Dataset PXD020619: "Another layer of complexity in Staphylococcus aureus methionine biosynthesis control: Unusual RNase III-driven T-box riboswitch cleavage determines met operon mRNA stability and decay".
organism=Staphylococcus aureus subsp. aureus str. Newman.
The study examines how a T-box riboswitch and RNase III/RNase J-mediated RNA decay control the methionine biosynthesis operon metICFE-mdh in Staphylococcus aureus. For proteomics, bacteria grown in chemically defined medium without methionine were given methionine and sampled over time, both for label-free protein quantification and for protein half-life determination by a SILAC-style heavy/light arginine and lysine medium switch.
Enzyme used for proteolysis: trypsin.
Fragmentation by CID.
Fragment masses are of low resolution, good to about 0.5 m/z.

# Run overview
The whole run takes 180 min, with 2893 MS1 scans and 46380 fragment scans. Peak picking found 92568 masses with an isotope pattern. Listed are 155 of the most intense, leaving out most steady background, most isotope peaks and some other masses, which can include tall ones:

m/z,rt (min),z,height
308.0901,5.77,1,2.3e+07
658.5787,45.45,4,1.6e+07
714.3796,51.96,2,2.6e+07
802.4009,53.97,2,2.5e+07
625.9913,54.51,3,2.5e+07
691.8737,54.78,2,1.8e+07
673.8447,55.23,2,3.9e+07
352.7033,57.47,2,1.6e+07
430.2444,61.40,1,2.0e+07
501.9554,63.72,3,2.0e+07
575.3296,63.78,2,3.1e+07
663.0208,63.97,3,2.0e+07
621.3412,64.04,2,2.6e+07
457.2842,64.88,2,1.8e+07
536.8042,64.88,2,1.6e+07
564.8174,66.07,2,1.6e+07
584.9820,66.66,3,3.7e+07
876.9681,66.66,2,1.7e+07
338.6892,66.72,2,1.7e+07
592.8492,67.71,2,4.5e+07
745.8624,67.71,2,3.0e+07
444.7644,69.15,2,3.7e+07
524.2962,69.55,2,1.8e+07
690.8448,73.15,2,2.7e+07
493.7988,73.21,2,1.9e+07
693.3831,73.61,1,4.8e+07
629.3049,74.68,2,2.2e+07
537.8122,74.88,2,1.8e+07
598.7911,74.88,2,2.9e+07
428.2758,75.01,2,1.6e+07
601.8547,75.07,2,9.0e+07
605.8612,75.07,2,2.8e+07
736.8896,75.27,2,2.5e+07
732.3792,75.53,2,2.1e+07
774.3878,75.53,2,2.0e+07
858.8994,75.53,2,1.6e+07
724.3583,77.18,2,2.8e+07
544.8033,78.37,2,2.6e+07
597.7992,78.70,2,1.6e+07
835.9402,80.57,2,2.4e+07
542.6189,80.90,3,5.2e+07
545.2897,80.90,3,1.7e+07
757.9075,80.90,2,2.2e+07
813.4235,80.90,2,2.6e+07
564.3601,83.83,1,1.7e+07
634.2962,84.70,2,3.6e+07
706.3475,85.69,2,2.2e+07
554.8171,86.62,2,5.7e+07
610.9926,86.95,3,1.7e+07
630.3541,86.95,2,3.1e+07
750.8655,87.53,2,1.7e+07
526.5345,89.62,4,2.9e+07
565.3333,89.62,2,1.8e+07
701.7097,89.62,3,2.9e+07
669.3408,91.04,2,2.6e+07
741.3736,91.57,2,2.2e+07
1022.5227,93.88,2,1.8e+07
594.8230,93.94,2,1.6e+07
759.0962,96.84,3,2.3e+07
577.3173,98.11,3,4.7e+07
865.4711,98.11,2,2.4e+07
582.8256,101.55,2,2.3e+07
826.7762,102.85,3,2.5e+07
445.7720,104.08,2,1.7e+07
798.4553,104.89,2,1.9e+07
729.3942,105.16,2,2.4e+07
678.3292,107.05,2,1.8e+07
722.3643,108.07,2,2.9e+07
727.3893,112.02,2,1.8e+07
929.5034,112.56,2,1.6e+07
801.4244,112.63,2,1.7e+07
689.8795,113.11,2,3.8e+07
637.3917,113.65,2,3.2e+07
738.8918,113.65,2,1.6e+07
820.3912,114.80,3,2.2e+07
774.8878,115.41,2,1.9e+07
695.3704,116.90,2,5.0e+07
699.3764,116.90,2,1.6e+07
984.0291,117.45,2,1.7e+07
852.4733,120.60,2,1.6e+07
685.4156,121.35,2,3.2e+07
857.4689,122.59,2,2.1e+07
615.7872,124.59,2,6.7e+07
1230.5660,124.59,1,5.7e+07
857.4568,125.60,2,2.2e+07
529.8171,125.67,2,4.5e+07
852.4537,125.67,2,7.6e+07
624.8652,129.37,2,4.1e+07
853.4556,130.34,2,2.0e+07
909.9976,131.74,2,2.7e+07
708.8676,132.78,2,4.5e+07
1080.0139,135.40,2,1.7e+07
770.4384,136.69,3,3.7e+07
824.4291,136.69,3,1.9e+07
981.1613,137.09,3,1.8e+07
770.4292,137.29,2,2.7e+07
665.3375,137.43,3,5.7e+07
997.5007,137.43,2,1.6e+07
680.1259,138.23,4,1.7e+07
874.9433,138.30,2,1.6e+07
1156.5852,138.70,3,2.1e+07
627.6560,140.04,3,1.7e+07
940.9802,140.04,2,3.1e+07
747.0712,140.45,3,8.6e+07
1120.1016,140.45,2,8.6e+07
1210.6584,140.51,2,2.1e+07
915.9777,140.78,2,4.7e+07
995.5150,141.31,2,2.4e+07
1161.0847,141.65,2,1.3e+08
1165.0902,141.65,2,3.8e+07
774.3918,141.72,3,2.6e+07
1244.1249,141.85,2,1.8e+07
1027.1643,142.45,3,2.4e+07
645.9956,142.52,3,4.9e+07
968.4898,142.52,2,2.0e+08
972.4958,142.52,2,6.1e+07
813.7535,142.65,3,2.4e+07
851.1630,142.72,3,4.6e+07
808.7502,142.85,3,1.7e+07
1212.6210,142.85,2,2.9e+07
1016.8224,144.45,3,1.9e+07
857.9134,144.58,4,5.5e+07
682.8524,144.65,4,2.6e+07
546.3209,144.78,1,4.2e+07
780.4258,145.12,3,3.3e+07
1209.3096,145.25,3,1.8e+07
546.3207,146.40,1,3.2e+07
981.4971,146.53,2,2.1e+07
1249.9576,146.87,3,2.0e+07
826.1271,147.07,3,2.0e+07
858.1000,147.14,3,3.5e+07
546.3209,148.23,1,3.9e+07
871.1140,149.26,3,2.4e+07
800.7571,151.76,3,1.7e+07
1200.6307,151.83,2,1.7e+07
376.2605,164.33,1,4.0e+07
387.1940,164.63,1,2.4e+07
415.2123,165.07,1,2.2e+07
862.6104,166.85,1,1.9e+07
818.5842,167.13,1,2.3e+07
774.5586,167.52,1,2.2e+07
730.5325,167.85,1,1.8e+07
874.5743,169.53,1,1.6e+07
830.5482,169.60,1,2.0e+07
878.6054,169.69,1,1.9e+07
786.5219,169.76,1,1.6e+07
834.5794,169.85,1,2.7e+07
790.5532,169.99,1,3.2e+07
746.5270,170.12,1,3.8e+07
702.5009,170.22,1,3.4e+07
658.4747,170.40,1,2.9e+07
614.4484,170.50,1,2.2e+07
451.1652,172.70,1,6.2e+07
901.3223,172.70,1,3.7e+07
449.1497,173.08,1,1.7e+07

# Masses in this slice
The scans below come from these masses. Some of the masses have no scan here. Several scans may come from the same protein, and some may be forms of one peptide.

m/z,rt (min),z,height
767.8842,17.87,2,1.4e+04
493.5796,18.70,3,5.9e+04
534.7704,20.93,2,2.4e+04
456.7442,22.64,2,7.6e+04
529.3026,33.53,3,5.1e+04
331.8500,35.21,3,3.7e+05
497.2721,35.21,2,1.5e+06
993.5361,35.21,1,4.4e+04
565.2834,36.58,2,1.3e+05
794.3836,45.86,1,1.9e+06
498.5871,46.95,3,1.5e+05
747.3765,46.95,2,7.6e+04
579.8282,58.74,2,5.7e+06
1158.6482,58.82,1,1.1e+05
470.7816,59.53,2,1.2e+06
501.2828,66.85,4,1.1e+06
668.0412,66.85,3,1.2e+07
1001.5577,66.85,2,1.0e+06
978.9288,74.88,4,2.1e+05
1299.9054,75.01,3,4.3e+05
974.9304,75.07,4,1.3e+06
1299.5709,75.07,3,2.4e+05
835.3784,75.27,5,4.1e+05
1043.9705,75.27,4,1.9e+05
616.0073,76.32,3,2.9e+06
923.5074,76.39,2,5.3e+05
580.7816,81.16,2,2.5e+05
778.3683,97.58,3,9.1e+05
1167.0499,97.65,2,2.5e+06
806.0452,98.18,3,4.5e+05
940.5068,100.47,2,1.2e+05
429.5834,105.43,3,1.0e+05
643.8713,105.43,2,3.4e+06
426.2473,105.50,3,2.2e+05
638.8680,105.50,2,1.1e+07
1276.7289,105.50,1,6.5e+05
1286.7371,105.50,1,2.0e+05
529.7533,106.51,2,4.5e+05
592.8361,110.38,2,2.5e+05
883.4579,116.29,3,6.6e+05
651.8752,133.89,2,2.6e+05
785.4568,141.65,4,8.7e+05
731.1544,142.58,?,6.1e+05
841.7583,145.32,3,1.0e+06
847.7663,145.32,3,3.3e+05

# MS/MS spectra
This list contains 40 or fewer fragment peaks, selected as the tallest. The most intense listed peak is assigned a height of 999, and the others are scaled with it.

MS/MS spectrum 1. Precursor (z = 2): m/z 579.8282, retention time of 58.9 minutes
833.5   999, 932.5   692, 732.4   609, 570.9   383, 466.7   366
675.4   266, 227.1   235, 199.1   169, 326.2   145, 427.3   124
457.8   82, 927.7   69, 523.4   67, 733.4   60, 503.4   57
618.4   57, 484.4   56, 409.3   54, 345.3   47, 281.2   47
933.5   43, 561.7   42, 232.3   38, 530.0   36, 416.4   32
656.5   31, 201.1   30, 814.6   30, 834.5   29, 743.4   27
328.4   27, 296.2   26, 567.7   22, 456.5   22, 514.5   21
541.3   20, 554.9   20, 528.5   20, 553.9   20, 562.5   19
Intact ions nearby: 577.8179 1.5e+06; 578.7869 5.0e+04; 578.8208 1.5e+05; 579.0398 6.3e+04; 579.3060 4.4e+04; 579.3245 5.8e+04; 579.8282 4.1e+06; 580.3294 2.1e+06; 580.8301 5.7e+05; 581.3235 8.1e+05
Ions assigned: {"y9": 833.5, "y10": 932.5, "y8": 732.4, "parent-18^2": 570.9, "y10^2": 466.7, "y7": 675.4, "b2": 227.1, "a2": 199.1, "b3": 326.2, "b4": 427.3, "y10-18^2": 457.8, "b10": 927.7, "y8 13C": 733.4, "y5": 503.4, "y6": 618.4, "b5": 484.4, "b4-18": 409.3, "y3": 345.3, "y10 13C": 933.5, "y2": 232.3, "y4": 416.4, "b7": 656.5, "b9": 814.6, "y9 13C": 834.5, "b8": 743.4, "a5": 456.5, "b6": 541.3}
Sequences that fit:
* ILVTGGDSAIGR (prob. 0.99)
Source protein: Oxidoreductase, short chain dehydrogenase/reductase family protein (NWMN_2229, A0A0H3KEP6)

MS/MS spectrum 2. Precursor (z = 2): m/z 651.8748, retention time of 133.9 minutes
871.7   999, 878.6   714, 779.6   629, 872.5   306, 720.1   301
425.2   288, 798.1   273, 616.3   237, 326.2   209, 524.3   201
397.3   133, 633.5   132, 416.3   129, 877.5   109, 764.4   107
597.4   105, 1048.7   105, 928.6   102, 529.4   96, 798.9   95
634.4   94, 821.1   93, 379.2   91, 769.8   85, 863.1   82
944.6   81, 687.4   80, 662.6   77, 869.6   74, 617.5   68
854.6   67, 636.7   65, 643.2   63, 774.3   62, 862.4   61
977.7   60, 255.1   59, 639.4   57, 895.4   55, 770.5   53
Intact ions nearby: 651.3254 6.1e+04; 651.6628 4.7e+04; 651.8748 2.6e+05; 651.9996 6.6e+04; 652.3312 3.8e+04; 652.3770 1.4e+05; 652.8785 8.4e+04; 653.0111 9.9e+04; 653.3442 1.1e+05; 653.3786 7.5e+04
Ions assigned: {"y8": 878.6, "y7": 779.6, "b4": 425.2, "y6": 616.3, "b3": 326.2, "b5": 524.3, "a4": 397.3, "y4": 416.3, "y10": 1048.7, "y5": 529.4, "b9": 944.6, "b6": 687.4, "b8-18": 869.6, "y6 13C": 617.5, "y9": 977.7, "b2": 255.1}
Sequences that fit:
* [+26.0157]-LDAVVYSLGLAR (prob. 0.85)
Source protein: Small ribosomal subunit protein uS4 (rpsD, A6QHQ3)

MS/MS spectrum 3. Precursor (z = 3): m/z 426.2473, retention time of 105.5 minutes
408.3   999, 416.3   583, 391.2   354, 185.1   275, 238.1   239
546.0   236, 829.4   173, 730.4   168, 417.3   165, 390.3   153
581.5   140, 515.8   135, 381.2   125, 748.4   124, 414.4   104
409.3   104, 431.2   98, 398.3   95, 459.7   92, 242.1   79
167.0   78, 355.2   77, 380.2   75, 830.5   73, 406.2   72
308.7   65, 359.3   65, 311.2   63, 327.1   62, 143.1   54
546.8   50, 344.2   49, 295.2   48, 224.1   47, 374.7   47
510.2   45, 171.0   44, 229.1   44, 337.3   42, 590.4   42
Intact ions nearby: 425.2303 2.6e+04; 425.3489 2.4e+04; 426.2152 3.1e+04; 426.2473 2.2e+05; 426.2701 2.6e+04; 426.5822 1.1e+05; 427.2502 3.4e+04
Ions assigned: {"y4": 416.3, "b7-18": 730.4, "y4 13C": 417.3, "y7^2": 390.3, "b4-18 or y7-18^2": 381.2, "b7": 748.4, "y4-18": 398.3, "b9^2": 459.7, "y6^2": 308.7, "y3": 359.3, "b7^2": 374.7, "b2": 229.1}
Sequences that fit:
* LDAVVYSLGLAR (prob. 0.98)
Source protein: Small ribosomal subunit protein uS4 (rpsD, A6QHQ3)

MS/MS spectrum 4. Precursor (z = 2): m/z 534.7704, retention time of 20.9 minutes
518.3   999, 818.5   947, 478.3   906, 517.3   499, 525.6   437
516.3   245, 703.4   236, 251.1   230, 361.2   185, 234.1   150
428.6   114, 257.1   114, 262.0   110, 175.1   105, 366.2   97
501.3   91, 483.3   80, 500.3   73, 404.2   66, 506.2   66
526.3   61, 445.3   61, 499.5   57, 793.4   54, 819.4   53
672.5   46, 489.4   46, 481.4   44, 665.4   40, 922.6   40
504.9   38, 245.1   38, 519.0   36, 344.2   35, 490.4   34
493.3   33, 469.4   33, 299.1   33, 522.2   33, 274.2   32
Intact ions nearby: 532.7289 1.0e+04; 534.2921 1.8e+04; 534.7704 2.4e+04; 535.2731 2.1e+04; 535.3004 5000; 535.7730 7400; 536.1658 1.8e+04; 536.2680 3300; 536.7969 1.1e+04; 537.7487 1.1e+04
Ions assigned: {"y7": 818.5, "y8^2": 478.3, "y4": 517.3, "parent-18^2": 525.6, "y6": 703.4, "b2": 251.1, "b3": 366.2, "y4-17": 500.3, "y3": 404.2, "b7": 793.4, "y7 13C": 819.4, "b6": 665.4, "b8": 922.6}
Sequences that fit:
* IHDGELQEK (prob. 0.99)
Source protein: Aspartate--tRNA ligase (aspS, A6QHH2)

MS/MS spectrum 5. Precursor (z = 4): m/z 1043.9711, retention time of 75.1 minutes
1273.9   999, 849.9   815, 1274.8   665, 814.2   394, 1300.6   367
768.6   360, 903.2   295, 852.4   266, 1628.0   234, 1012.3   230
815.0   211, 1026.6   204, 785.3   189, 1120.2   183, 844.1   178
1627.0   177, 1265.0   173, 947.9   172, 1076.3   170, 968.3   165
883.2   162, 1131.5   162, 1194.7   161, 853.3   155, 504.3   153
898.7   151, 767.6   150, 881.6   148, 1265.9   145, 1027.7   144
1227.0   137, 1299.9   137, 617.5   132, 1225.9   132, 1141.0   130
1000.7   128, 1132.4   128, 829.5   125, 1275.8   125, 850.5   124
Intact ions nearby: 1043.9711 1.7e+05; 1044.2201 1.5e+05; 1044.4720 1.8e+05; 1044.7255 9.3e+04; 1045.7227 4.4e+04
Ions assigned: {"y23^2": 1273.9, "y23^3": 849.9, "b13^2": 814.2, "y13^2": 768.6, "y16^2": 903.2, "y15^2": 852.4, "b13": 1627.0, "y23-18^2": 1265.0, "b16^2": 947.9, "y19^2": 1076.3, "y20-18^2": 1131.5, "y34^3": 1299.9, "y22^2 or b32^3": 1225.9, "y20^2": 1141.0}
Sequences that fit:
* FKTTDYEKQEQEVPGLQSEMTPAPDC[+57.0215]GETSYQGHQ[+0.9840]R (prob. 0.30)
* FKTTDYEKQEQEVPGLQSEMTPAPDC[+57.0215]GETSYQ[+0.9840]GHQR (prob. 0.30)
* FKTTDYEKQEQEVPGLQSEMTPAPDC[+57.0215]GETSYQGHQR with an M+1 precursor (prob. 0.15)
Source protein: Oxidoreductase, short chain dehydrogenase/reductase family protein (NWMN_2229, A0A0H3KEP6), if the peptide is right

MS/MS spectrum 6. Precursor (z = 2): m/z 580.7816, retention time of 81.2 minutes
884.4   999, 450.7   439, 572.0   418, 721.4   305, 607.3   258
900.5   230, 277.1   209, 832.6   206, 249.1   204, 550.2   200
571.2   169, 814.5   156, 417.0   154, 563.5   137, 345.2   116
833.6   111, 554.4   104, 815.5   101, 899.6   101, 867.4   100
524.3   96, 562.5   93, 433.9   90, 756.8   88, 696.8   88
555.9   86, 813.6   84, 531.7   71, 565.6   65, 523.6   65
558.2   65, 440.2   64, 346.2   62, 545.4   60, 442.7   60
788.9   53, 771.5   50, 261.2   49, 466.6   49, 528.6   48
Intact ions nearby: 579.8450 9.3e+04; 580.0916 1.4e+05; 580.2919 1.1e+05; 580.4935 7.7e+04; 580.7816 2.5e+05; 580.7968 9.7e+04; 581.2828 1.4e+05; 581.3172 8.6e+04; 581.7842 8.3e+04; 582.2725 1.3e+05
Ions assigned: {"y7": 884.4, "parent-18^2": 572.0, "y6": 721.4, "y5": 607.3, "b2": 277.1, "a2": 249.1, "y4": 550.2, "b4": 554.4, "y7-17": 867.4, "y8^2": 524.3, "b3": 440.2, "y7^2": 442.7}
Sequences that fit:
* LYYNGPMFR (prob. 0.99)
Source protein: Histidine--tRNA ligase (hisS, A6QHH3)

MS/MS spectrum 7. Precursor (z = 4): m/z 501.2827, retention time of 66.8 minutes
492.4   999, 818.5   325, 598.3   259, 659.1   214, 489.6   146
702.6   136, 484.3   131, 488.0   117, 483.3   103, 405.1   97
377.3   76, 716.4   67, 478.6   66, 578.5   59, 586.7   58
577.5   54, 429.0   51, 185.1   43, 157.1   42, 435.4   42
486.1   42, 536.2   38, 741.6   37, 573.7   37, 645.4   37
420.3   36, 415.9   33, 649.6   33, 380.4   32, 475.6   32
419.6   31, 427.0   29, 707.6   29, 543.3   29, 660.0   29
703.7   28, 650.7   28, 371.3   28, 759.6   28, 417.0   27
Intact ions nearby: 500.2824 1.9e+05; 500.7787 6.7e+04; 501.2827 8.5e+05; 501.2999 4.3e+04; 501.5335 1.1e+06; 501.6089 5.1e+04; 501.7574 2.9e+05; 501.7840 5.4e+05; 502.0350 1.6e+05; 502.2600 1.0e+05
Ions assigned: {"y12-18^2": 659.1, "y13-18^2": 702.6, "b4": 484.3, "y1-18": 157.1, "b3": 371.3}
Sequences that fit:
* RVDIPSYSVKPGQTISVR (prob. 0.90)
Source protein: Small ribosomal subunit protein uS4 (rpsD, A6QHQ3)

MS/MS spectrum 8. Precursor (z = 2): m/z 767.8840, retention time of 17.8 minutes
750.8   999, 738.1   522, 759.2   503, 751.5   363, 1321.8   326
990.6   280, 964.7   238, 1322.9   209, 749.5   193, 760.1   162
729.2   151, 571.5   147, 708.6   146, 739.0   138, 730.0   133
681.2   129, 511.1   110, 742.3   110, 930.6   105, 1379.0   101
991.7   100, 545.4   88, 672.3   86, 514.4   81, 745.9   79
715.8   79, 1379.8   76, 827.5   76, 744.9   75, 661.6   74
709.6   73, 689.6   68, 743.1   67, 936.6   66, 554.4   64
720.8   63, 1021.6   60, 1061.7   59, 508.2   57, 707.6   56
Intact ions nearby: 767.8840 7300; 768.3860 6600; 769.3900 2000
Ions assigned: {"parent-18^2": 759.2, "y12": 1321.8, "y9": 990.6, "b8": 964.7, "y12 13C": 1322.9, "y5": 571.5, "y6": 708.6, "b12^2": 681.2, "y9 13C": 991.7, "b4": 545.4, "y4": 514.4, "b7": 827.5, "y12^2": 661.6, "y6 13C": 709.6, "a8": 936.6, "y5-17": 554.4, "b9": 1021.6, "y10": 1061.7}
Sequences that fit:
* [+57.0215]-RPYAPGQHGPNQR (prob. 0.65)
Source protein: Small ribosomal subunit protein uS4 (rpsD, A6QHQ3), if the peptide is right

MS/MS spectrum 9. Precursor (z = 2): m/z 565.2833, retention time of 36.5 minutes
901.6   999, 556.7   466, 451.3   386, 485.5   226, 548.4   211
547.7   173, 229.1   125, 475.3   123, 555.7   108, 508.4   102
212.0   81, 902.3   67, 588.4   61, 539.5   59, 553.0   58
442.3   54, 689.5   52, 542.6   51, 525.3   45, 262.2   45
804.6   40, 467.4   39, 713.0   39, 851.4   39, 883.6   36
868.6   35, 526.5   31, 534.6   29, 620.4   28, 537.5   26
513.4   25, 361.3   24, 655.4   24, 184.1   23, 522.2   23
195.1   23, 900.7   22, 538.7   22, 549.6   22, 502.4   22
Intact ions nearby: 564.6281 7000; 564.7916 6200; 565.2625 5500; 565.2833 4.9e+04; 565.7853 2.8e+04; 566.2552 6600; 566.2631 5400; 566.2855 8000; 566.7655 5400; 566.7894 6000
Ions assigned: {"y8": 901.6, "parent-18^2": 556.7, "y8^2": 451.3, "b2": 229.1, "y4": 475.3, "y9^2": 508.4, "b2-17": 212.0, "y5": 588.4, "y6": 689.5, "b5-17": 525.3, "y2": 262.2, "y7": 804.6, "b8-17": 851.4, "y8-18": 883.6, "b8": 868.6, "y3": 361.3, "b6": 655.4}
Sequences that fit:
* NNPDTLNVSR (prob. 0.99)
Source protein: Signal recognition particle protein (ffh, A0A0H3K7R7)

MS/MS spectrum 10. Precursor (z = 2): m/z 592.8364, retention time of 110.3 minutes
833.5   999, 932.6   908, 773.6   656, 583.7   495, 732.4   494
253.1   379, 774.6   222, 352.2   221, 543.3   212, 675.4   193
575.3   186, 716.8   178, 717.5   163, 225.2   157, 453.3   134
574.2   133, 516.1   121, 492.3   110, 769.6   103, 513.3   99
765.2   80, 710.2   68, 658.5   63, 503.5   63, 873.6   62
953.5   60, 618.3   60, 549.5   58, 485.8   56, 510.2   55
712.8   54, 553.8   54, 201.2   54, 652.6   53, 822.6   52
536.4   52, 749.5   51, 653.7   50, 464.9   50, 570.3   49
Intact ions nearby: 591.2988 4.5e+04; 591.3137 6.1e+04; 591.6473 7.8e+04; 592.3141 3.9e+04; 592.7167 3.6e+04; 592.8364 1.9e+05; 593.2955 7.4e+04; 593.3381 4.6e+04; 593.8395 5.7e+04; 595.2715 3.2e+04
Relative to scan 1, the neutral mass is about 26.02 Da heavier. The peaks in common include that scan's y5, y6, y7, y8, y9 and y10. Moved by the same mass: scan 1's b2 to 253.1, b3 to 352.2, b4 to 453.3, b8 to 769.6, b10 to 953.5.
Ions assigned: {"y9": 833.5, "y10": 932.6, "parent-18^2": 583.7, "y8": 732.4, "b2": 253.1, "b3": 352.2, "y7": 675.4, "a2": 225.2, "b4": 453.3, "b5-18": 492.3, "b8": 769.6, "y7-17": 658.5, "y5": 503.5, "b10": 953.5, "y6": 618.3, "b6-18": 549.5, "b9-18": 822.6}
Sequences that fit:
* [+26.0157]-ILVTGGDSAIGR (prob. 0.55)
Source protein: Oxidoreductase, short chain dehydrogenase/reductase family protein (NWMN_2229, A0A0H3KEP6), if the peptide is right

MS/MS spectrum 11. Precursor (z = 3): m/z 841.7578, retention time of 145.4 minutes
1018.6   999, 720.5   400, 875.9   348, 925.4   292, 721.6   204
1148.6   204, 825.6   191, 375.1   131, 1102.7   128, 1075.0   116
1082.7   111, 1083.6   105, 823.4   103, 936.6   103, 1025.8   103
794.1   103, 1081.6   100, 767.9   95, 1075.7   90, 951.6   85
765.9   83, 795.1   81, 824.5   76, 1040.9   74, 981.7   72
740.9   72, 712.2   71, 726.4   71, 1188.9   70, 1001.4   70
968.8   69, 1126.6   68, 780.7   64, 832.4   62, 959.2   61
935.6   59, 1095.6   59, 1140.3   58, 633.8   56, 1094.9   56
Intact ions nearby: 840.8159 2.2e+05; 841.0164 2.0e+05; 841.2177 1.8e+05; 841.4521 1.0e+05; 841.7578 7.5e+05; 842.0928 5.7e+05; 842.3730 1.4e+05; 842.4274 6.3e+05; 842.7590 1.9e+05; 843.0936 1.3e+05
Ions assigned: {"y16^2": 1018.6, "y14^2": 875.9, "y15^2": 925.4, "y18^2": 1148.6, "y13^2": 825.6, "b3": 375.1, "y17^2": 1075.0, "y12^2": 767.9, "b12-18^2": 740.9}
Sequences that fit:
* LNFLWVTDWPLLEYDEDAKR (prob. 0.90)
Source protein: Aspartate--tRNA ligase (aspS, A6QHH2)

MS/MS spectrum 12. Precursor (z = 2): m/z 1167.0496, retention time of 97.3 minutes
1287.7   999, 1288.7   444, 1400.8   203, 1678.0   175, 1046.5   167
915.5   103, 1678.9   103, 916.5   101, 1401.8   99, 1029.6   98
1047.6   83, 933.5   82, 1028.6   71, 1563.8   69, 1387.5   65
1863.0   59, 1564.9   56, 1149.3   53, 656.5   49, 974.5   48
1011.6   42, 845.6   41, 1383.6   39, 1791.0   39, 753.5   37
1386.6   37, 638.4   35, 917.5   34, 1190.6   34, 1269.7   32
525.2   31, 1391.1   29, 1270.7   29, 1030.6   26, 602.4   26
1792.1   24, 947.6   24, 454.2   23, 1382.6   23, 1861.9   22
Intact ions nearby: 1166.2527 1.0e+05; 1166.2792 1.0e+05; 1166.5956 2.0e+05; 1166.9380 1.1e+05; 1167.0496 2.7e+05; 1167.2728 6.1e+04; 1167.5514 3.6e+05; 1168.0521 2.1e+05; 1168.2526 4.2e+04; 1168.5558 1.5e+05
Ions assigned: {"y11": 1287.7, "y11 13C": 1288.7, "y12": 1400.8, "y14": 1678.0, "b10": 1046.5, "b9-18": 915.5, "y14 13C": 1678.9, "y12 13C": 1401.8, "b10-17": 1029.6, "b10 13C": 1047.6, "b9": 933.5, "b10-18": 1028.6, "y13": 1563.8, "y13 13C": 1564.9, "b7": 656.5, "y8": 974.5, "y7": 845.6, "y15": 1791.0, "b8-17": 753.5, "b7-18": 638.4, "y10": 1190.6, "y11-18": 1269.7, "b10-17 13C": 1030.6, "y5": 602.4, "y15 13C": 1792.1, "b5-18": 454.2, "y16": 1861.9}
Sequences that fit:
* EGADVAINYLPSEEQDAQEVR (prob. 0.99)
Source protein: Oxidoreductase, short chain dehydrogenase/reductase family protein (NWMN_2229, A0A0H3KEP6)

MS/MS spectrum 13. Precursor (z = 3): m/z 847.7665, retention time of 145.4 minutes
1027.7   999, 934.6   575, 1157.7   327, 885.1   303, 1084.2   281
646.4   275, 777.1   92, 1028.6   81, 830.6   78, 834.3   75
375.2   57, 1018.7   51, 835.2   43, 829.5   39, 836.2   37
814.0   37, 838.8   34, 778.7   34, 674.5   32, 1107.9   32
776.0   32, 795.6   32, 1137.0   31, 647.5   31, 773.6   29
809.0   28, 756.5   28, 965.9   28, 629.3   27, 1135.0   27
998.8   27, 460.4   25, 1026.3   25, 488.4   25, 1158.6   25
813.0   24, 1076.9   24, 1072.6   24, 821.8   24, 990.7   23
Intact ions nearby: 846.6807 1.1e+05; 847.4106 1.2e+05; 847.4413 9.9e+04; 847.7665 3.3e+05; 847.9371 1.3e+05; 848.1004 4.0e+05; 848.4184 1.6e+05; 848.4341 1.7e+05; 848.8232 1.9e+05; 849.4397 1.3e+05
Relative to scan 11, this peptide measures about 18.03 Da heavier. Shifted by that mass, divided by the ion's charge: that scan's y12^2 to 777.1, y14^2 to 885.1, y15^2 to 934.6, y16^2 to 1027.7, y17^2 to 1084.2.
Ions assigned: {"y16^2": 1027.7, "y15^2": 934.6, "y18^2": 1157.7, "y14^2": 885.1, "y17^2": 1084.2, "a5": 646.4, "y12^2": 777.1, "b5": 674.5, "b6": 773.6, "b6-17": 756.5, "b4": 488.4}
Sequences that fit:
* LNFLWVTDWPLLEYDEDAK[+8.0142]R[+10.0083] (prob. 0.90)
Source protein: Aspartate--tRNA ligase (aspS, A6QHH2)

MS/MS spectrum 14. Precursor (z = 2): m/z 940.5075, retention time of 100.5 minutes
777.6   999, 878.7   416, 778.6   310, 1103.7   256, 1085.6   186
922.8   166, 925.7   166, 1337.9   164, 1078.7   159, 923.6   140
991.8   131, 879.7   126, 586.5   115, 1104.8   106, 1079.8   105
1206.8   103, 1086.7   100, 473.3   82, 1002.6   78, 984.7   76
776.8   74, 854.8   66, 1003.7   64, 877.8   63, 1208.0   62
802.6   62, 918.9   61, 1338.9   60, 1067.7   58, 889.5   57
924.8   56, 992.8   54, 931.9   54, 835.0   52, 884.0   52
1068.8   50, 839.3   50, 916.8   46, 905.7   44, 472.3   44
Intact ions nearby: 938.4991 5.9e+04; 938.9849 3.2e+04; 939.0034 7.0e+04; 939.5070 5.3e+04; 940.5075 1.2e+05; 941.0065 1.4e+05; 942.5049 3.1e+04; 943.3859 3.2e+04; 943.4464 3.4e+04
Ions assigned: {"y7": 777.6, "y8": 878.7, "y7 13C": 778.6, "b11": 1103.7, "b11-18": 1085.6, "y12": 1337.9, "y10": 1078.7, "y9": 991.8, "y8 13C": 879.7, "b11 13C": 1104.8, "y10 13C": 1079.8, "y11": 1206.8, "b11-18 13C": 1086.7, "b10": 1002.6, "b10-18": 984.7, "y14^2": 776.8, "b10 13C": 1003.7, "y11 13C": 1208.0, "b8": 802.6, "y12 13C": 1338.9, "b9": 889.5, "y9 13C": 992.8}
Sequences that fit:
* ALGSDVMQSLTPGQQVIK[+8.0142] (prob. 0.90)
Source protein: Signal recognition particle protein (ffh, A0A0H3K7R7)

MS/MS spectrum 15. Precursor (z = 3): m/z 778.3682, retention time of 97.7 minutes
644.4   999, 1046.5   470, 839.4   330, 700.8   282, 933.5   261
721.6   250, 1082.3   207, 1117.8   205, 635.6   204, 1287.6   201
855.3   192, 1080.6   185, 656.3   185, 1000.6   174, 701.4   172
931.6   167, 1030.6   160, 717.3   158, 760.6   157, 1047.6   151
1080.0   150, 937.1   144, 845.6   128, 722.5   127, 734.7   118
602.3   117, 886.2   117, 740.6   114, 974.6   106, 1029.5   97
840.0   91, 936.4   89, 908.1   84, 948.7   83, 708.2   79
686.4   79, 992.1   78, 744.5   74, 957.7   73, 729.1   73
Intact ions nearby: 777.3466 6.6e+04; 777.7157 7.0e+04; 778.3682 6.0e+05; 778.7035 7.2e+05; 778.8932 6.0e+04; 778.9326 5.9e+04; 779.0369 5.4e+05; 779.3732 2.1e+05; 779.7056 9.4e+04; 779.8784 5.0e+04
Same neutral mass as scan 12, at another charge and at about the same time. Recurring here: scan 12's b7, b9, b10, y5, y8 and y11.
Ions assigned: {"y11^2": 644.4, "b10": 1046.5, "y14^2": 839.4, "y12^2": 700.8, "b9": 933.5, "y11": 1287.6, "b7": 656.3, "y16^2": 931.6, "b19^2": 1030.6, "y6": 717.3, "b10 13C": 1047.6, "b20^2": 1080.0, "y5": 602.3, "y8": 974.6}
Sequences that fit:
* EGADVAINYLPSEEQDAQEVR (prob. 0.90)
Source protein: Oxidoreductase, short chain dehydrogenase/reductase family protein (NWMN_2229, A0A0H3KEP6)

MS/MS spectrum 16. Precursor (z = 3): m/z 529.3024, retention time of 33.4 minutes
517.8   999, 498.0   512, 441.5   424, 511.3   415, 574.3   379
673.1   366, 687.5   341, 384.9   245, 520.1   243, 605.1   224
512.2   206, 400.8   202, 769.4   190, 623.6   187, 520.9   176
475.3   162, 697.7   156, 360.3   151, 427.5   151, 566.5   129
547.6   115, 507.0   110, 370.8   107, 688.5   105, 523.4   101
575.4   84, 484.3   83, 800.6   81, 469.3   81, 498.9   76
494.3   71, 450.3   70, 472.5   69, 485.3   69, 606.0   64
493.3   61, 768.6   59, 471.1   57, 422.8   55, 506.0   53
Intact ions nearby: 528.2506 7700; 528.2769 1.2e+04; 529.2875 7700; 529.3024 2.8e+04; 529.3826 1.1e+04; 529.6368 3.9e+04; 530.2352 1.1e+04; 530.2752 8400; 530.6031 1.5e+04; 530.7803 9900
Ions assigned: {"y9^2": 498.0, "b8-18^2": 441.5, "y5": 574.3, "y12^2": 673.1, "y6": 687.5, "b7-18^2": 384.9, "b11-18^2": 605.1, "y7^2": 400.8, "y11^2": 623.6, "y4": 475.3, "y3": 360.3, "y10^2": 566.5, "b10-18^2": 547.6, "b9^2": 507.0, "y6 13C": 688.5, "parent-18^3": 523.4, "y7": 800.6, "y8^2": 469.3, "b8^2": 450.3}
Sequences that fit:
* QLVNHGHILVDGKR (prob. 0.99)
Source protein: Small ribosomal subunit protein uS4 (rpsD, A6QHQ3)

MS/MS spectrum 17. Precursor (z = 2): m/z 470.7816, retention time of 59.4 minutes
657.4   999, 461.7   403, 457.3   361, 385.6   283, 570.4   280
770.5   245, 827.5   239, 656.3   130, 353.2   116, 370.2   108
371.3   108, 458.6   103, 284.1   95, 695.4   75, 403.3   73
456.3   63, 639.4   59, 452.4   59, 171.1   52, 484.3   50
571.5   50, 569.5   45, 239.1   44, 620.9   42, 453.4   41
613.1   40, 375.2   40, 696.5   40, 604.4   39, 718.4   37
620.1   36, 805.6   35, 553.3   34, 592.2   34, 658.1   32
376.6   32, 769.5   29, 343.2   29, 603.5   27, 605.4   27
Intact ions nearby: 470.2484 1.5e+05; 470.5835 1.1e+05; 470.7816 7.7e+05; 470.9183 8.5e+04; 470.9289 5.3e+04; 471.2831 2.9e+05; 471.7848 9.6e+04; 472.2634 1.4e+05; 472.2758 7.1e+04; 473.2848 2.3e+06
Ions assigned: {"y7": 657.4, "parent-18^2": 461.7, "y5": 457.3, "y8^2": 385.6, "y6": 570.4, "y8": 770.5, "y9": 827.5, "b4-18 or y4-17": 353.2, "y4": 370.2, "b4": 371.3, "b3": 284.1, "a5": 456.3, "y7-18": 639.4, "b2": 171.1, "b5": 484.3, "a4": 343.2}
Sequences that fit:
* LGISLSGTGK[+8.0142] (prob. 0.99)
Source protein: Small ribosomal subunit protein uS4 (rpsD, A6QHQ3)

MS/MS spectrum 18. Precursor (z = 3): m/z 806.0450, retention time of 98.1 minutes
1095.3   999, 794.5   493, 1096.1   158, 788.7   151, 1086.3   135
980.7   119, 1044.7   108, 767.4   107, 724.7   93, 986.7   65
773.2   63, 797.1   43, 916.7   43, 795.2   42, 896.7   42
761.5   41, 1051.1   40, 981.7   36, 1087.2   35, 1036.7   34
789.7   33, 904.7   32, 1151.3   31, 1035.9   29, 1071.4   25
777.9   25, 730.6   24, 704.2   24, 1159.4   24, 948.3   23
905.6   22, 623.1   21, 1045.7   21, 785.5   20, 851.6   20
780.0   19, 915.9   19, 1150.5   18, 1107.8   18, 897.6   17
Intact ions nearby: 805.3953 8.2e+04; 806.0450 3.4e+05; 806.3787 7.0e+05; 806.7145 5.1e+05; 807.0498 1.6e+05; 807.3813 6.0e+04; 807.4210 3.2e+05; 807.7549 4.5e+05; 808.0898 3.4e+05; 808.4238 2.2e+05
Ions assigned: {"y17^2": 1095.3, "y17-18^2": 1086.3, "y15^2": 980.7, "y16^2": 1044.7, "y17-18^3 or y17-17^3": 724.7, "y12^2": 777.9}
Sequences that fit:
* VQTQEEFFYTFNELHQNNK (prob. 0.99)
Source protein: Chromosomal replication initiator protein DnaA (dnaA, A6QD41)

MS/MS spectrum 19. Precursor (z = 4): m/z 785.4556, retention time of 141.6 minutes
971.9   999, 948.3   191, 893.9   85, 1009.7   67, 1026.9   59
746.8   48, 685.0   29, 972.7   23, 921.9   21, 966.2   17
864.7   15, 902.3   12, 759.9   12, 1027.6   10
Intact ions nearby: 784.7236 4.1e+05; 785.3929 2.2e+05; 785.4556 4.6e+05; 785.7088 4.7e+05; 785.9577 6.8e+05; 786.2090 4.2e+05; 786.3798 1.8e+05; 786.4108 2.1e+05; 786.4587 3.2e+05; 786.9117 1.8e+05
Ions assigned: {"y27^3": 971.9, "y26^3 or b18-18^2": 948.3, "y25^3 or b25-18^3": 893.9, "y19^2": 1026.9, "y19^3": 685.0}
Sequences that fit:
* LLAYSQLLGKPITTELTAEALKDIIQAPK (prob. 0.90)
Source protein: Chromosomal replication initiator protein DnaA (dnaA, A6QD41)

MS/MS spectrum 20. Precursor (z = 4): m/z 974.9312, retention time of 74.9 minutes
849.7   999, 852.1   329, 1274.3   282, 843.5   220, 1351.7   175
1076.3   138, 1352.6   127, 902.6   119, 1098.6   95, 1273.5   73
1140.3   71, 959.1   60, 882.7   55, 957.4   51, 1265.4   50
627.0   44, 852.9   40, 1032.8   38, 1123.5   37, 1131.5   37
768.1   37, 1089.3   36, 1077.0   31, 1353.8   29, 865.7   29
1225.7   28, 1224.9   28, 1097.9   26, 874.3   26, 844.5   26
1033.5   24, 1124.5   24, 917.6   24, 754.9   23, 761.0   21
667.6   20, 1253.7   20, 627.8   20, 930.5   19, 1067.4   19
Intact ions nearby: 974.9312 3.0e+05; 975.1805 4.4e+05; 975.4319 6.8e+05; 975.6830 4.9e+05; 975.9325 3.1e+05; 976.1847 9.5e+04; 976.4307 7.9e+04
Ions assigned: {"y23^3": 849.7, "y15^2": 852.1, "b11": 1351.7, "y19^2": 1076.3, "b11 13C": 1352.6, "y16^2": 902.6, "y23^2": 1273.5, "b10^2": 627.0, "b9": 1123.5, "y22^2": 1224.9, "b19^2": 1097.9, "b9 13C": 1124.5, "b16^2": 917.6}
Sequences that fit:
* TTDYEKQEQEVPGLQSEMTPAPDC[+57.0215]GETSYQGHQR (prob. 0.90)
Source protein: Oxidoreductase, short chain dehydrogenase/reductase family protein (NWMN_2229, A0A0H3KEP6)

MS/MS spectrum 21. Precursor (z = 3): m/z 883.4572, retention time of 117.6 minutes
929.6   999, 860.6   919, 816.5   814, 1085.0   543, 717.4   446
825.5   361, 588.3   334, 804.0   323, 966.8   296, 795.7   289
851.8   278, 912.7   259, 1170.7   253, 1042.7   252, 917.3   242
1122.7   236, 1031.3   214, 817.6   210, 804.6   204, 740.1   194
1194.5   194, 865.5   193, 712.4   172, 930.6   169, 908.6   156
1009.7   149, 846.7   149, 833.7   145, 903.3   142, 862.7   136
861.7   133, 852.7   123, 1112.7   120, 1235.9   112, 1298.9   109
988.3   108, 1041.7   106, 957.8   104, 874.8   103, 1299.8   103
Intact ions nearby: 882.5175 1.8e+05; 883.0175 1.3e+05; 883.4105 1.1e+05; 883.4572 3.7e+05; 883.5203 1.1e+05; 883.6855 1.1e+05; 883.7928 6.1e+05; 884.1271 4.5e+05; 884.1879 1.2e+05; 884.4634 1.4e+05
Ions assigned: {"y7": 929.6, "b15^2": 860.6, "y6": 816.5, "y5": 717.4, "b7": 825.5, "y4": 588.3, "b14^2": 804.0, "b17^2": 966.8, "b15-18^2": 851.8, "y15^2": 912.7, "y9": 1170.7, "y8": 1042.7, "b16^2": 917.3, "b10": 1122.7, "b18^2": 1031.3, "y6 13C": 817.6, "b13^2": 740.1, "b20^2": 1194.5, "b6": 712.4, "y7 13C": 930.6, "b19^2": 1112.7, "b11": 1235.9, "b17-18^2": 957.8}
Sequences that fit:
* LPERSELPAEINEQLIVEYYSR (prob. 0.99)
Source protein: Small ribosomal subunit protein uS4 (rpsD, A6QHQ3)

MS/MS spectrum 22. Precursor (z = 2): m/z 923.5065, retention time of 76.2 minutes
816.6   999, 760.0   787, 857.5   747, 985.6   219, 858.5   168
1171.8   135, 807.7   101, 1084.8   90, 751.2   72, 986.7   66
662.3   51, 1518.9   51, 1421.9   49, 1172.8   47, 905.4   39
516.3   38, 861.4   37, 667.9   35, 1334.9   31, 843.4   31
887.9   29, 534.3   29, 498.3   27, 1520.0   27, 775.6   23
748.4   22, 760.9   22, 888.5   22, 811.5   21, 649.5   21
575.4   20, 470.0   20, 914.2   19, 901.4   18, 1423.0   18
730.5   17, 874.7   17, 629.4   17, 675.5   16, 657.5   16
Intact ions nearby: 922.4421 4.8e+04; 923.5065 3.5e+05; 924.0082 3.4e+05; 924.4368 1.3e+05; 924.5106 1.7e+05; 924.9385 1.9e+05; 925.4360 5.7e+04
Ions assigned: {"y15^2": 816.6, "y14^2": 760.0, "y8": 857.5, "y9": 985.6, "y8 13C": 858.5, "y11": 1171.8, "y15-18^2": 807.7, "y10": 1084.8, "y9 13C": 986.7, "y14": 1518.9, "y13": 1421.9, "y11 13C": 1172.8, "b8": 861.4, "y12^2": 667.9, "y12": 1334.9, "b8-18": 843.4, "y14 13C": 1520.0, "y5": 575.4, "y13 13C": 1423.0, "b6": 675.5}
Sequences that fit:
* VDIPSYSVKPGQTISVR (prob. 0.99)
Source protein: Small ribosomal subunit protein uS4 (rpsD, A6QHQ3)

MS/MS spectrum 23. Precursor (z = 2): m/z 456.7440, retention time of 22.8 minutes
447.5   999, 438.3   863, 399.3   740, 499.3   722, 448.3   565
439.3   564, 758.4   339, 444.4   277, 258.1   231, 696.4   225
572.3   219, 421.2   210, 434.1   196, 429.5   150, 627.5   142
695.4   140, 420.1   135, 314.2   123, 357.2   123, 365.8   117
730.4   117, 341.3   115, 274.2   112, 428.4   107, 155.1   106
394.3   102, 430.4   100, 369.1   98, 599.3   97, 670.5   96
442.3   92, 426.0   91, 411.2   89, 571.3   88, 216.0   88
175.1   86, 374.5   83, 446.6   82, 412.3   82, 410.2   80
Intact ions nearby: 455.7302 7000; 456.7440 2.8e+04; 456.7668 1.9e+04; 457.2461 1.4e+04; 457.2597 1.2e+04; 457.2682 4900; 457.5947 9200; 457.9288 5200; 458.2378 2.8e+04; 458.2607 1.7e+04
Ions assigned: {"parent-18^2": 447.5, "b6": 758.4, "b5": 572.3, "b2": 314.2, "a6": 730.4, "y2": 341.3, "y1": 155.1, "y5": 599.3}
Sequences that fit:
* FR[+10.0083]GSNWK[+8.0142] (prob. 0.95)
Source protein: Small ribosomal subunit protein uS4 (rpsD, A6QHQ3)

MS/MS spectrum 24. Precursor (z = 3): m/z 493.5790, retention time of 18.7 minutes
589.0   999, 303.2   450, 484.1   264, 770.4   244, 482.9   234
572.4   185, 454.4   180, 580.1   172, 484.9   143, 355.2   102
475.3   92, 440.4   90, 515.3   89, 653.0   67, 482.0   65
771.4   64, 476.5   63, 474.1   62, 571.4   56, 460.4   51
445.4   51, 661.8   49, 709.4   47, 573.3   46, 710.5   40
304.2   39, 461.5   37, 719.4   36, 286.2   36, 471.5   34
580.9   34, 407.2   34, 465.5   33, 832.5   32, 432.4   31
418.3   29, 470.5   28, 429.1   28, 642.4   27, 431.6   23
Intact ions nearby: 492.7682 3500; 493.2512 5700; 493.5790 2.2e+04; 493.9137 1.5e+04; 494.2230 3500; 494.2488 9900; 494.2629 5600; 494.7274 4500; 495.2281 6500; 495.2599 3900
Ions assigned: {"b11^2": 589.0, "y2": 303.2, "b7": 770.4, "b9^2": 482.9, "y5": 572.4, "b8^2": 454.4, "b11-18^2": 580.1, "y6^2 or y10^3": 355.2, "y4": 515.3, "b7 13C": 771.4, "y6": 709.4, "y5 13C": 573.3, "y2-17": 286.2, "y3": 418.3, "b6": 642.4}
Sequences that fit:
* RPYAPGQHGPN[+0.9840]QR (prob. 0.98)
Source protein: Small ribosomal subunit protein uS4 (rpsD, A6QHQ3)

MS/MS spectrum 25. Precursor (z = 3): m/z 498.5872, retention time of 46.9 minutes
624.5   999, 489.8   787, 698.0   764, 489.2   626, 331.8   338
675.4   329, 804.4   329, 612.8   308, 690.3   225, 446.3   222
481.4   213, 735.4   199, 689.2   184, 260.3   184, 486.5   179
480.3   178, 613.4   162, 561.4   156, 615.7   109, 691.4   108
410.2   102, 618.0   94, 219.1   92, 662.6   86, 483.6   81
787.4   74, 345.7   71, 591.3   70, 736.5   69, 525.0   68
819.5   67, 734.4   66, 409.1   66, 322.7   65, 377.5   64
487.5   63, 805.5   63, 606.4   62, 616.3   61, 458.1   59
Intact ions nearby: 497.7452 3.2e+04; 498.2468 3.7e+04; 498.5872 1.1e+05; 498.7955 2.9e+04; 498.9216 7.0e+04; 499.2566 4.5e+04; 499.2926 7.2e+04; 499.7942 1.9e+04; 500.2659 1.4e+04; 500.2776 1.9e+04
Ions assigned: {"y11^2": 624.5, "y12^2": 698.0, "y6": 675.4, "y7": 804.4, "b6": 690.3, "y4": 446.3, "y2": 260.3, "y5": 561.4, "b6 13C": 691.4, "b7^2": 410.2, "b11^2": 618.0, "a2": 219.1, "y7-17": 787.4, "b6^2": 345.7, "b5": 591.3, "b9^2": 525.0, "b7": 819.5, "y7 13C": 805.5}
Sequences that fit:
* VFKDTVENDGEIK (prob. 0.99)
Source protein: Aspartate--tRNA ligase (aspS, A6QHH2)

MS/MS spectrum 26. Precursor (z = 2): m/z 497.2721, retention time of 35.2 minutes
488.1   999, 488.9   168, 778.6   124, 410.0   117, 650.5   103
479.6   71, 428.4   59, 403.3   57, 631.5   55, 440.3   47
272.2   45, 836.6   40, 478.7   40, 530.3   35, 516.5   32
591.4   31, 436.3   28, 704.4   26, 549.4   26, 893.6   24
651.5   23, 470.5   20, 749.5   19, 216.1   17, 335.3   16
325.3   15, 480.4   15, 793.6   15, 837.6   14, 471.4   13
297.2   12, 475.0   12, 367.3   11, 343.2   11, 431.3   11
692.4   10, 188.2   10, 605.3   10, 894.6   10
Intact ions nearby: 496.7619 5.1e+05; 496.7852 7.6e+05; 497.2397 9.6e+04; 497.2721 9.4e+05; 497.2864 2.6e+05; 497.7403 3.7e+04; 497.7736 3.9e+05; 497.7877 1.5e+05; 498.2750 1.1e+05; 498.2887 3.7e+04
Ions assigned: {"parent-18^2": 488.1, "y7": 778.6, "y4": 403.3, "y6": 631.5, "y8^2": 440.3, "y5": 516.5, "b5": 591.4}
Sequences that fit:
* NTFDIAGKK (prob. 0.99)
Source protein: Small ribosomal subunit protein uS4 (rpsD, A6QHQ3)

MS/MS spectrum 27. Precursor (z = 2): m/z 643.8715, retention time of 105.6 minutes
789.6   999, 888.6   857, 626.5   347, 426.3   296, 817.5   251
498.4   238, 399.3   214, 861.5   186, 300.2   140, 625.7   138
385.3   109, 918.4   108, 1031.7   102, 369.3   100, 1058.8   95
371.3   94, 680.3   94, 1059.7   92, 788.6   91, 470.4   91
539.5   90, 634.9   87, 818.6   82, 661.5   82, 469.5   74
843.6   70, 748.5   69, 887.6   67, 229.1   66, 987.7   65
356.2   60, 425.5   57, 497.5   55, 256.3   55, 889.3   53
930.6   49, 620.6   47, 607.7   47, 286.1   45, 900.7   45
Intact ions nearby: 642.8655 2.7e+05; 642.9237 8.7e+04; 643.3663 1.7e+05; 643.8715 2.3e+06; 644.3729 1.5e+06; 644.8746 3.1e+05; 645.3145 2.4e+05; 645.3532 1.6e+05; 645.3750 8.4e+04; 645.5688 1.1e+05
Compared with scan 3, this peptide measures about 10.01 Da heavier. Recurring here: that scan's b2 and b7. Moved by the same mass: scan 3's y3 to 369.3, y4 to 426.3.
Ions assigned: {"y7": 789.6, "y8": 888.6, "y6": 626.5, "y4": 426.3, "b5": 498.4, "b4": 399.3, "b8": 861.5, "b3": 300.2, "b10": 1031.7, "y3": 369.3, "y10": 1058.8, "a4": 371.3, "a5": 470.4, "y5": 539.5, "parent-18^2": 634.9, "b6": 661.5, "b8-18": 843.6, "b7": 748.5, "b2": 229.1, "y9": 987.7, "y2": 256.3, "b9-18": 900.7}
Sequences that fit:
* LDAVVYSLGLAR[+10.0083] (prob. 0.99)
Source protein: Small ribosomal subunit protein uS4 (rpsD, A6QHQ3)

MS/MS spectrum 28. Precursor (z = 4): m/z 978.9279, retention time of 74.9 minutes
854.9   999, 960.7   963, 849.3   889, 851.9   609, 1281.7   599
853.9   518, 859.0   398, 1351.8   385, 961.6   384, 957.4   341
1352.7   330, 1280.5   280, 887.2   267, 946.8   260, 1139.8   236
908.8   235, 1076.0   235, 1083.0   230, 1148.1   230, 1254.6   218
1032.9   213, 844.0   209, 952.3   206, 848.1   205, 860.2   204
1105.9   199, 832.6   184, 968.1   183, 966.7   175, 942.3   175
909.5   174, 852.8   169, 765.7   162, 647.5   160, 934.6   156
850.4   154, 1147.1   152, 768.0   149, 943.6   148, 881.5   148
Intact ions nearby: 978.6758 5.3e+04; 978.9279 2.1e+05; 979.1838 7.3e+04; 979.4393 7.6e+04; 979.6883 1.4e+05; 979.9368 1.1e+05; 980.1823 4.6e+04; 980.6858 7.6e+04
Ions assigned: {"y23^3": 854.9, "y15^2": 851.9, "y23^2": 1281.7, "b11": 1351.8, "b11 13C": 1352.7, "y20^2": 1148.1, "b19^2": 1105.9, "y13^2": 768.0}
Sequences that fit:
* TTDYEKQEQEVPGLQSEM[+15.9949]TPAPDC[+57.0215]GETSYQGHQR (prob. 0.40)
* TTDYEKQEQEVP[+15.9949]GLQSEMTPAPDC[+57.0215]GETSYQGHQR (prob. 0.15)
Localization is not certain.
Source protein: Oxidoreductase, short chain dehydrogenase/reductase family protein (NWMN_2229, A0A0H3KEP6), if the peptide is right

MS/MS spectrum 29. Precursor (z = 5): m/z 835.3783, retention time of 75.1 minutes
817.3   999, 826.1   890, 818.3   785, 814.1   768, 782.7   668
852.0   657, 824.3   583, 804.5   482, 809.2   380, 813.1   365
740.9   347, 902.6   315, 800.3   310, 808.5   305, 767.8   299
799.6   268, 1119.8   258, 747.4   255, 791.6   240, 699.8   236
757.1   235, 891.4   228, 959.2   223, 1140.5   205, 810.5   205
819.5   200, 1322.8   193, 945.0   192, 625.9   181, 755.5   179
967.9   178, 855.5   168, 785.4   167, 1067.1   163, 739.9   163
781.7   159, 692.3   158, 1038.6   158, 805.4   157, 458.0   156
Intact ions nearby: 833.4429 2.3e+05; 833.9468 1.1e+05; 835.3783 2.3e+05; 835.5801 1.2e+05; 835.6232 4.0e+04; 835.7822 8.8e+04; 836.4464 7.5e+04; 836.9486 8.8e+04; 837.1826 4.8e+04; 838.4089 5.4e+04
Ions assigned: {"y22^3": 817.3, "b13^2": 814.1, "y15^2": 852.0, "b21^3": 824.3, "y16^2": 902.6, "y13^2": 767.8, "b19^2": 1119.8, "b11^2": 699.8, "y11 or y24^2": 1322.8, "y17^2": 967.9, "y19-18^2": 1067.1}
Sequences that fit:
* FKTTDYEKQEQEVPGLQSEMTPAPDC[+57.0215]GETSYQGHQR with an M+1 precursor (prob. 0.55)
Source protein: Oxidoreductase, short chain dehydrogenase/reductase family protein (NWMN_2229, A0A0H3KEP6), if the peptide is right

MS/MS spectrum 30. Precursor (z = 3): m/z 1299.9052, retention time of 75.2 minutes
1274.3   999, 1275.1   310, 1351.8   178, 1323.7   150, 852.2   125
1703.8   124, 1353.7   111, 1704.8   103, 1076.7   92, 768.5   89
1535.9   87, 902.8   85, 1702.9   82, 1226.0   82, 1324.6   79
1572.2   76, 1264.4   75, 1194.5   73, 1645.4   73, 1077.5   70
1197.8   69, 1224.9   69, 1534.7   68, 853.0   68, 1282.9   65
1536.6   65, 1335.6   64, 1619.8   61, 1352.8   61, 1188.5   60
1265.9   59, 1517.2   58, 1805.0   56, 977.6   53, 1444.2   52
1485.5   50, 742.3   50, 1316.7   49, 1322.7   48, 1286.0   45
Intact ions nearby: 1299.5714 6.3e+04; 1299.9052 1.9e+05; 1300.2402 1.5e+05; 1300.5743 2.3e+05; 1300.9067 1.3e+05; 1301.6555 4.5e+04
Ions assigned: {"y23^2": 1274.3, "b11": 1351.8, "y11 or y24^2": 1323.7, "y15": 1703.8, "y15 13C": 1704.8, "y19^2": 1076.7, "y13^2": 768.5, "y13": 1535.9, "y16^2": 902.8, "y22^2": 1226.0, "y31^3": 1194.5, "b11 13C": 1352.8, "y16": 1805.0}
Sequences that fit:
* TTDYEKQEQEVPGLQSEMTPAPDC[+57.0215]GETSYQGHQ[+0.9840]R (prob. 0.25)
* TTDYEKQEQEVPGLQSEMTPAPDC[+57.0215]GETSYQ[+0.9840]GHQR (prob. 0.25)
Localization is not certain.
Source protein: Oxidoreductase, short chain dehydrogenase/reductase family protein (NWMN_2229, A0A0H3KEP6), if the peptide is right

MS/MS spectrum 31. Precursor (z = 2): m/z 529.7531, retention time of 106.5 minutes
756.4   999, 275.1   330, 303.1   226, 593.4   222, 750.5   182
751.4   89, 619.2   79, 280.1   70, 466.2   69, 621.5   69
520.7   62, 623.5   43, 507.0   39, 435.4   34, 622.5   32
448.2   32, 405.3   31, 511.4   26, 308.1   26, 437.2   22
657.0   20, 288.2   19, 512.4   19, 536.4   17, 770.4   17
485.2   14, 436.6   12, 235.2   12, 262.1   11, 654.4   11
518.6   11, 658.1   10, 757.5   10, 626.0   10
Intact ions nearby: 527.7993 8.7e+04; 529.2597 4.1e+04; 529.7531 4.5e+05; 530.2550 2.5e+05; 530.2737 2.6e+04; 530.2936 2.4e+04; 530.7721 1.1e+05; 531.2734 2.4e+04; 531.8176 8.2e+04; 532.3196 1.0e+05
Ions assigned: {"y6": 756.4, "a2": 275.1, "b2": 303.1, "y5": 593.4, "b3": 466.2, "y7^2": 435.4, "b3-18": 448.2, "y3": 405.3, "y6 13C": 757.5}
Sequences that fit:
* [+26.0157]-YLYGMTER (prob. 0.85)
Source protein: Small ribosomal subunit protein uS4 (rpsD, A6QHQ3)

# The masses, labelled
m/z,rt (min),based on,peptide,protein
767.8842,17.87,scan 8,[+57.0215]-RPYAPGQHGPNQR (uncertain),"rpsD, if the peptide is right"
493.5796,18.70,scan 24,RPYAPGQHGPN[+0.9840]QR,rpsD
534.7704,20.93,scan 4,IHDGELQEK,aspS
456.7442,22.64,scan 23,FR[+10.0083]GSNWK[+8.0142],rpsD
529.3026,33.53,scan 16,QLVNHGHILVDGKR,rpsD
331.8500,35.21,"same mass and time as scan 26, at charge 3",NTFDIAGKK,rpsD
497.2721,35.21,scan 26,NTFDIAGKK,rpsD
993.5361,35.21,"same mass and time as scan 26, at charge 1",NTFDIAGKK,rpsD
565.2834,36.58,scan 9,NNPDTLNVSR,ffh
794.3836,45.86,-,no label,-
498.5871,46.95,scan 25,VFKDTVENDGEIK,aspS
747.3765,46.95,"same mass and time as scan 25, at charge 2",VFKDTVENDGEIK,aspS
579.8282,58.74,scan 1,ILVTGGDSAIGR,"Oxidoreductase, short chain dehydrogenase/reductase family protein (A0A0H3KEP6)"
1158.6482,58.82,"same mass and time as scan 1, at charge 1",ILVTGGDSAIGR,"Oxidoreductase, short chain dehydrogenase/reductase family protein (A0A0H3KEP6)"
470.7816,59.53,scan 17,LGISLSGTGK[+8.0142],rpsD
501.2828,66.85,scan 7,RVDIPSYSVKPGQTISVR,rpsD
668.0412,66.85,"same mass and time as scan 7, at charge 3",RVDIPSYSVKPGQTISVR,rpsD
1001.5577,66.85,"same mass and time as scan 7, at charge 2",RVDIPSYSVKPGQTISVR,rpsD
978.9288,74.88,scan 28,TTDYEKQEQEVPGLQSEM[+15.9949]TPAPDC[+57.0215]GETSYQGHQR (only a guess),"Oxidoreductase, short chain dehydrogenase/reductase family protein (A0A0H3KEP6), if the peptide is right"
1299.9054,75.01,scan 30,TTDYEKQEQEVPGLQSEMTPAPDC[+57.0215]GETSYQGHQ[+0.9840]R (only a guess),"Oxidoreductase, short chain dehydrogenase/reductase family protein (A0A0H3KEP6), if the peptide is right"
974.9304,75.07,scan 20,TTDYEKQEQEVPGLQSEMTPAPDC[+57.0215]GETSYQGHQR,"Oxidoreductase, short chain dehydrogenase/reductase family protein (A0A0H3KEP6)"
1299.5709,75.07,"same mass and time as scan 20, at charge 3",TTDYEKQEQEVPGLQSEMTPAPDC[+57.0215]GETSYQGHQR,"Oxidoreductase, short chain dehydrogenase/reductase family protein (A0A0H3KEP6)"
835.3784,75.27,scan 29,FKTTDYEKQEQEVPGLQSEMTPAPDC[+57.0215]GETSYQGHQR with an M+1 precursor (uncertain),"Oxidoreductase, short chain dehydrogenase/reductase family protein (A0A0H3KEP6), if the peptide is right"
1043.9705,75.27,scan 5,FKTTDYEKQEQEVPGLQSEMTPAPDC[+57.0215]GETSYQGHQ[+0.9840]R (only a guess),"Oxidoreductase, short chain dehydrogenase/reductase family protein (A0A0H3KEP6), if the peptide is right"
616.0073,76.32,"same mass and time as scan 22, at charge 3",VDIPSYSVKPGQTISVR,rpsD
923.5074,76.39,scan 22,VDIPSYSVKPGQTISVR,rpsD
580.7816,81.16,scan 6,LYYNGPMFR,hisS
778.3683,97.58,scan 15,EGADVAINYLPSEEQDAQEVR,"Oxidoreductase, short chain dehydrogenase/reductase family protein (A0A0H3KEP6)"
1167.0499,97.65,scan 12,EGADVAINYLPSEEQDAQEVR,"Oxidoreductase, short chain dehydrogenase/reductase family protein (A0A0H3KEP6)"
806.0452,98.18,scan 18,VQTQEEFFYTFNELHQNNK,dnaA
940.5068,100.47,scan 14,ALGSDVMQSLTPGQQVIK[+8.0142],ffh
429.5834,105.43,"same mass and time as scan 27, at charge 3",LDAVVYSLGLAR[+10.0083],rpsD
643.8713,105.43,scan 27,LDAVVYSLGLAR[+10.0083],rpsD
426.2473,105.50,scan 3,LDAVVYSLGLAR,rpsD
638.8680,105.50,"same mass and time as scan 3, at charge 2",LDAVVYSLGLAR,rpsD
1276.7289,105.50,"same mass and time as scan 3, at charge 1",LDAVVYSLGLAR,rpsD
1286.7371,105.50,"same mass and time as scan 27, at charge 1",LDAVVYSLGLAR[+10.0083],rpsD
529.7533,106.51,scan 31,[+26.0157]-YLYGMTER,rpsD
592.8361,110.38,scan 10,[+26.0157]-ILVTGGDSAIGR (uncertain),"Oxidoreductase, short chain dehydrogenase/reductase family protein (A0A0H3KEP6), if the peptide is right"
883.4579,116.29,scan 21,LPERSELPAEINEQLIVEYYSR,rpsD
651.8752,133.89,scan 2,[+26.0157]-LDAVVYSLGLAR,rpsD
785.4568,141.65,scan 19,LLAYSQLLGKPITTELTAEALKDIIQAPK,dnaA
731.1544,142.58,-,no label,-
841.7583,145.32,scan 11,LNFLWVTDWPLLEYDEDAKR,aspS
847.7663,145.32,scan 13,LNFLWVTDWPLLEYDEDAK[+8.0142]R[+10.0083],aspS

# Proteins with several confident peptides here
- Scans 1, 12, 15 and 20: 3 peptides of Oxidoreductase, short chain dehydrogenase/reductase family protein (NWMN_2229, A0A0H3KEP6). These scans cover residues 12-45, 51-62 and 71-91 of its 293 residues. Scans 5, 10, 28, 29 and 30 may belong here too.
- Scans 2, 3, 7, 16, 17, 21, 22, 23, 24, 26, 27 and 31: 10 peptides of Small ribosomal subunit protein uS4 (rpsD, A6QHQ3). These scans cover residues 4-10, 15-24, 29-41, 59-66, 70-78, 94-105, 112-142 and 179-200 of its 200 residues. Scan 8 may belong here too.
- Scans 4, 11, 13 and 25: 3 peptides of Aspartate--tRNA ligase (aspS, A6QHH2). These scans cover residues 313-325, 427-446 and 493-501 of its 588 residues.
- Scans 9 and 14: 2 peptides of Signal recognition particle protein (ffh, A0A0H3K7R7). These scans cover residues 60-77 and 389-398 of its 455 residues.
- Scans 18 and 19: 2 peptides of Chromosomal replication initiator protein DnaA (dnaA, A6QD41). These scans cover residues 228-246 and 327-355 of its 453 residues.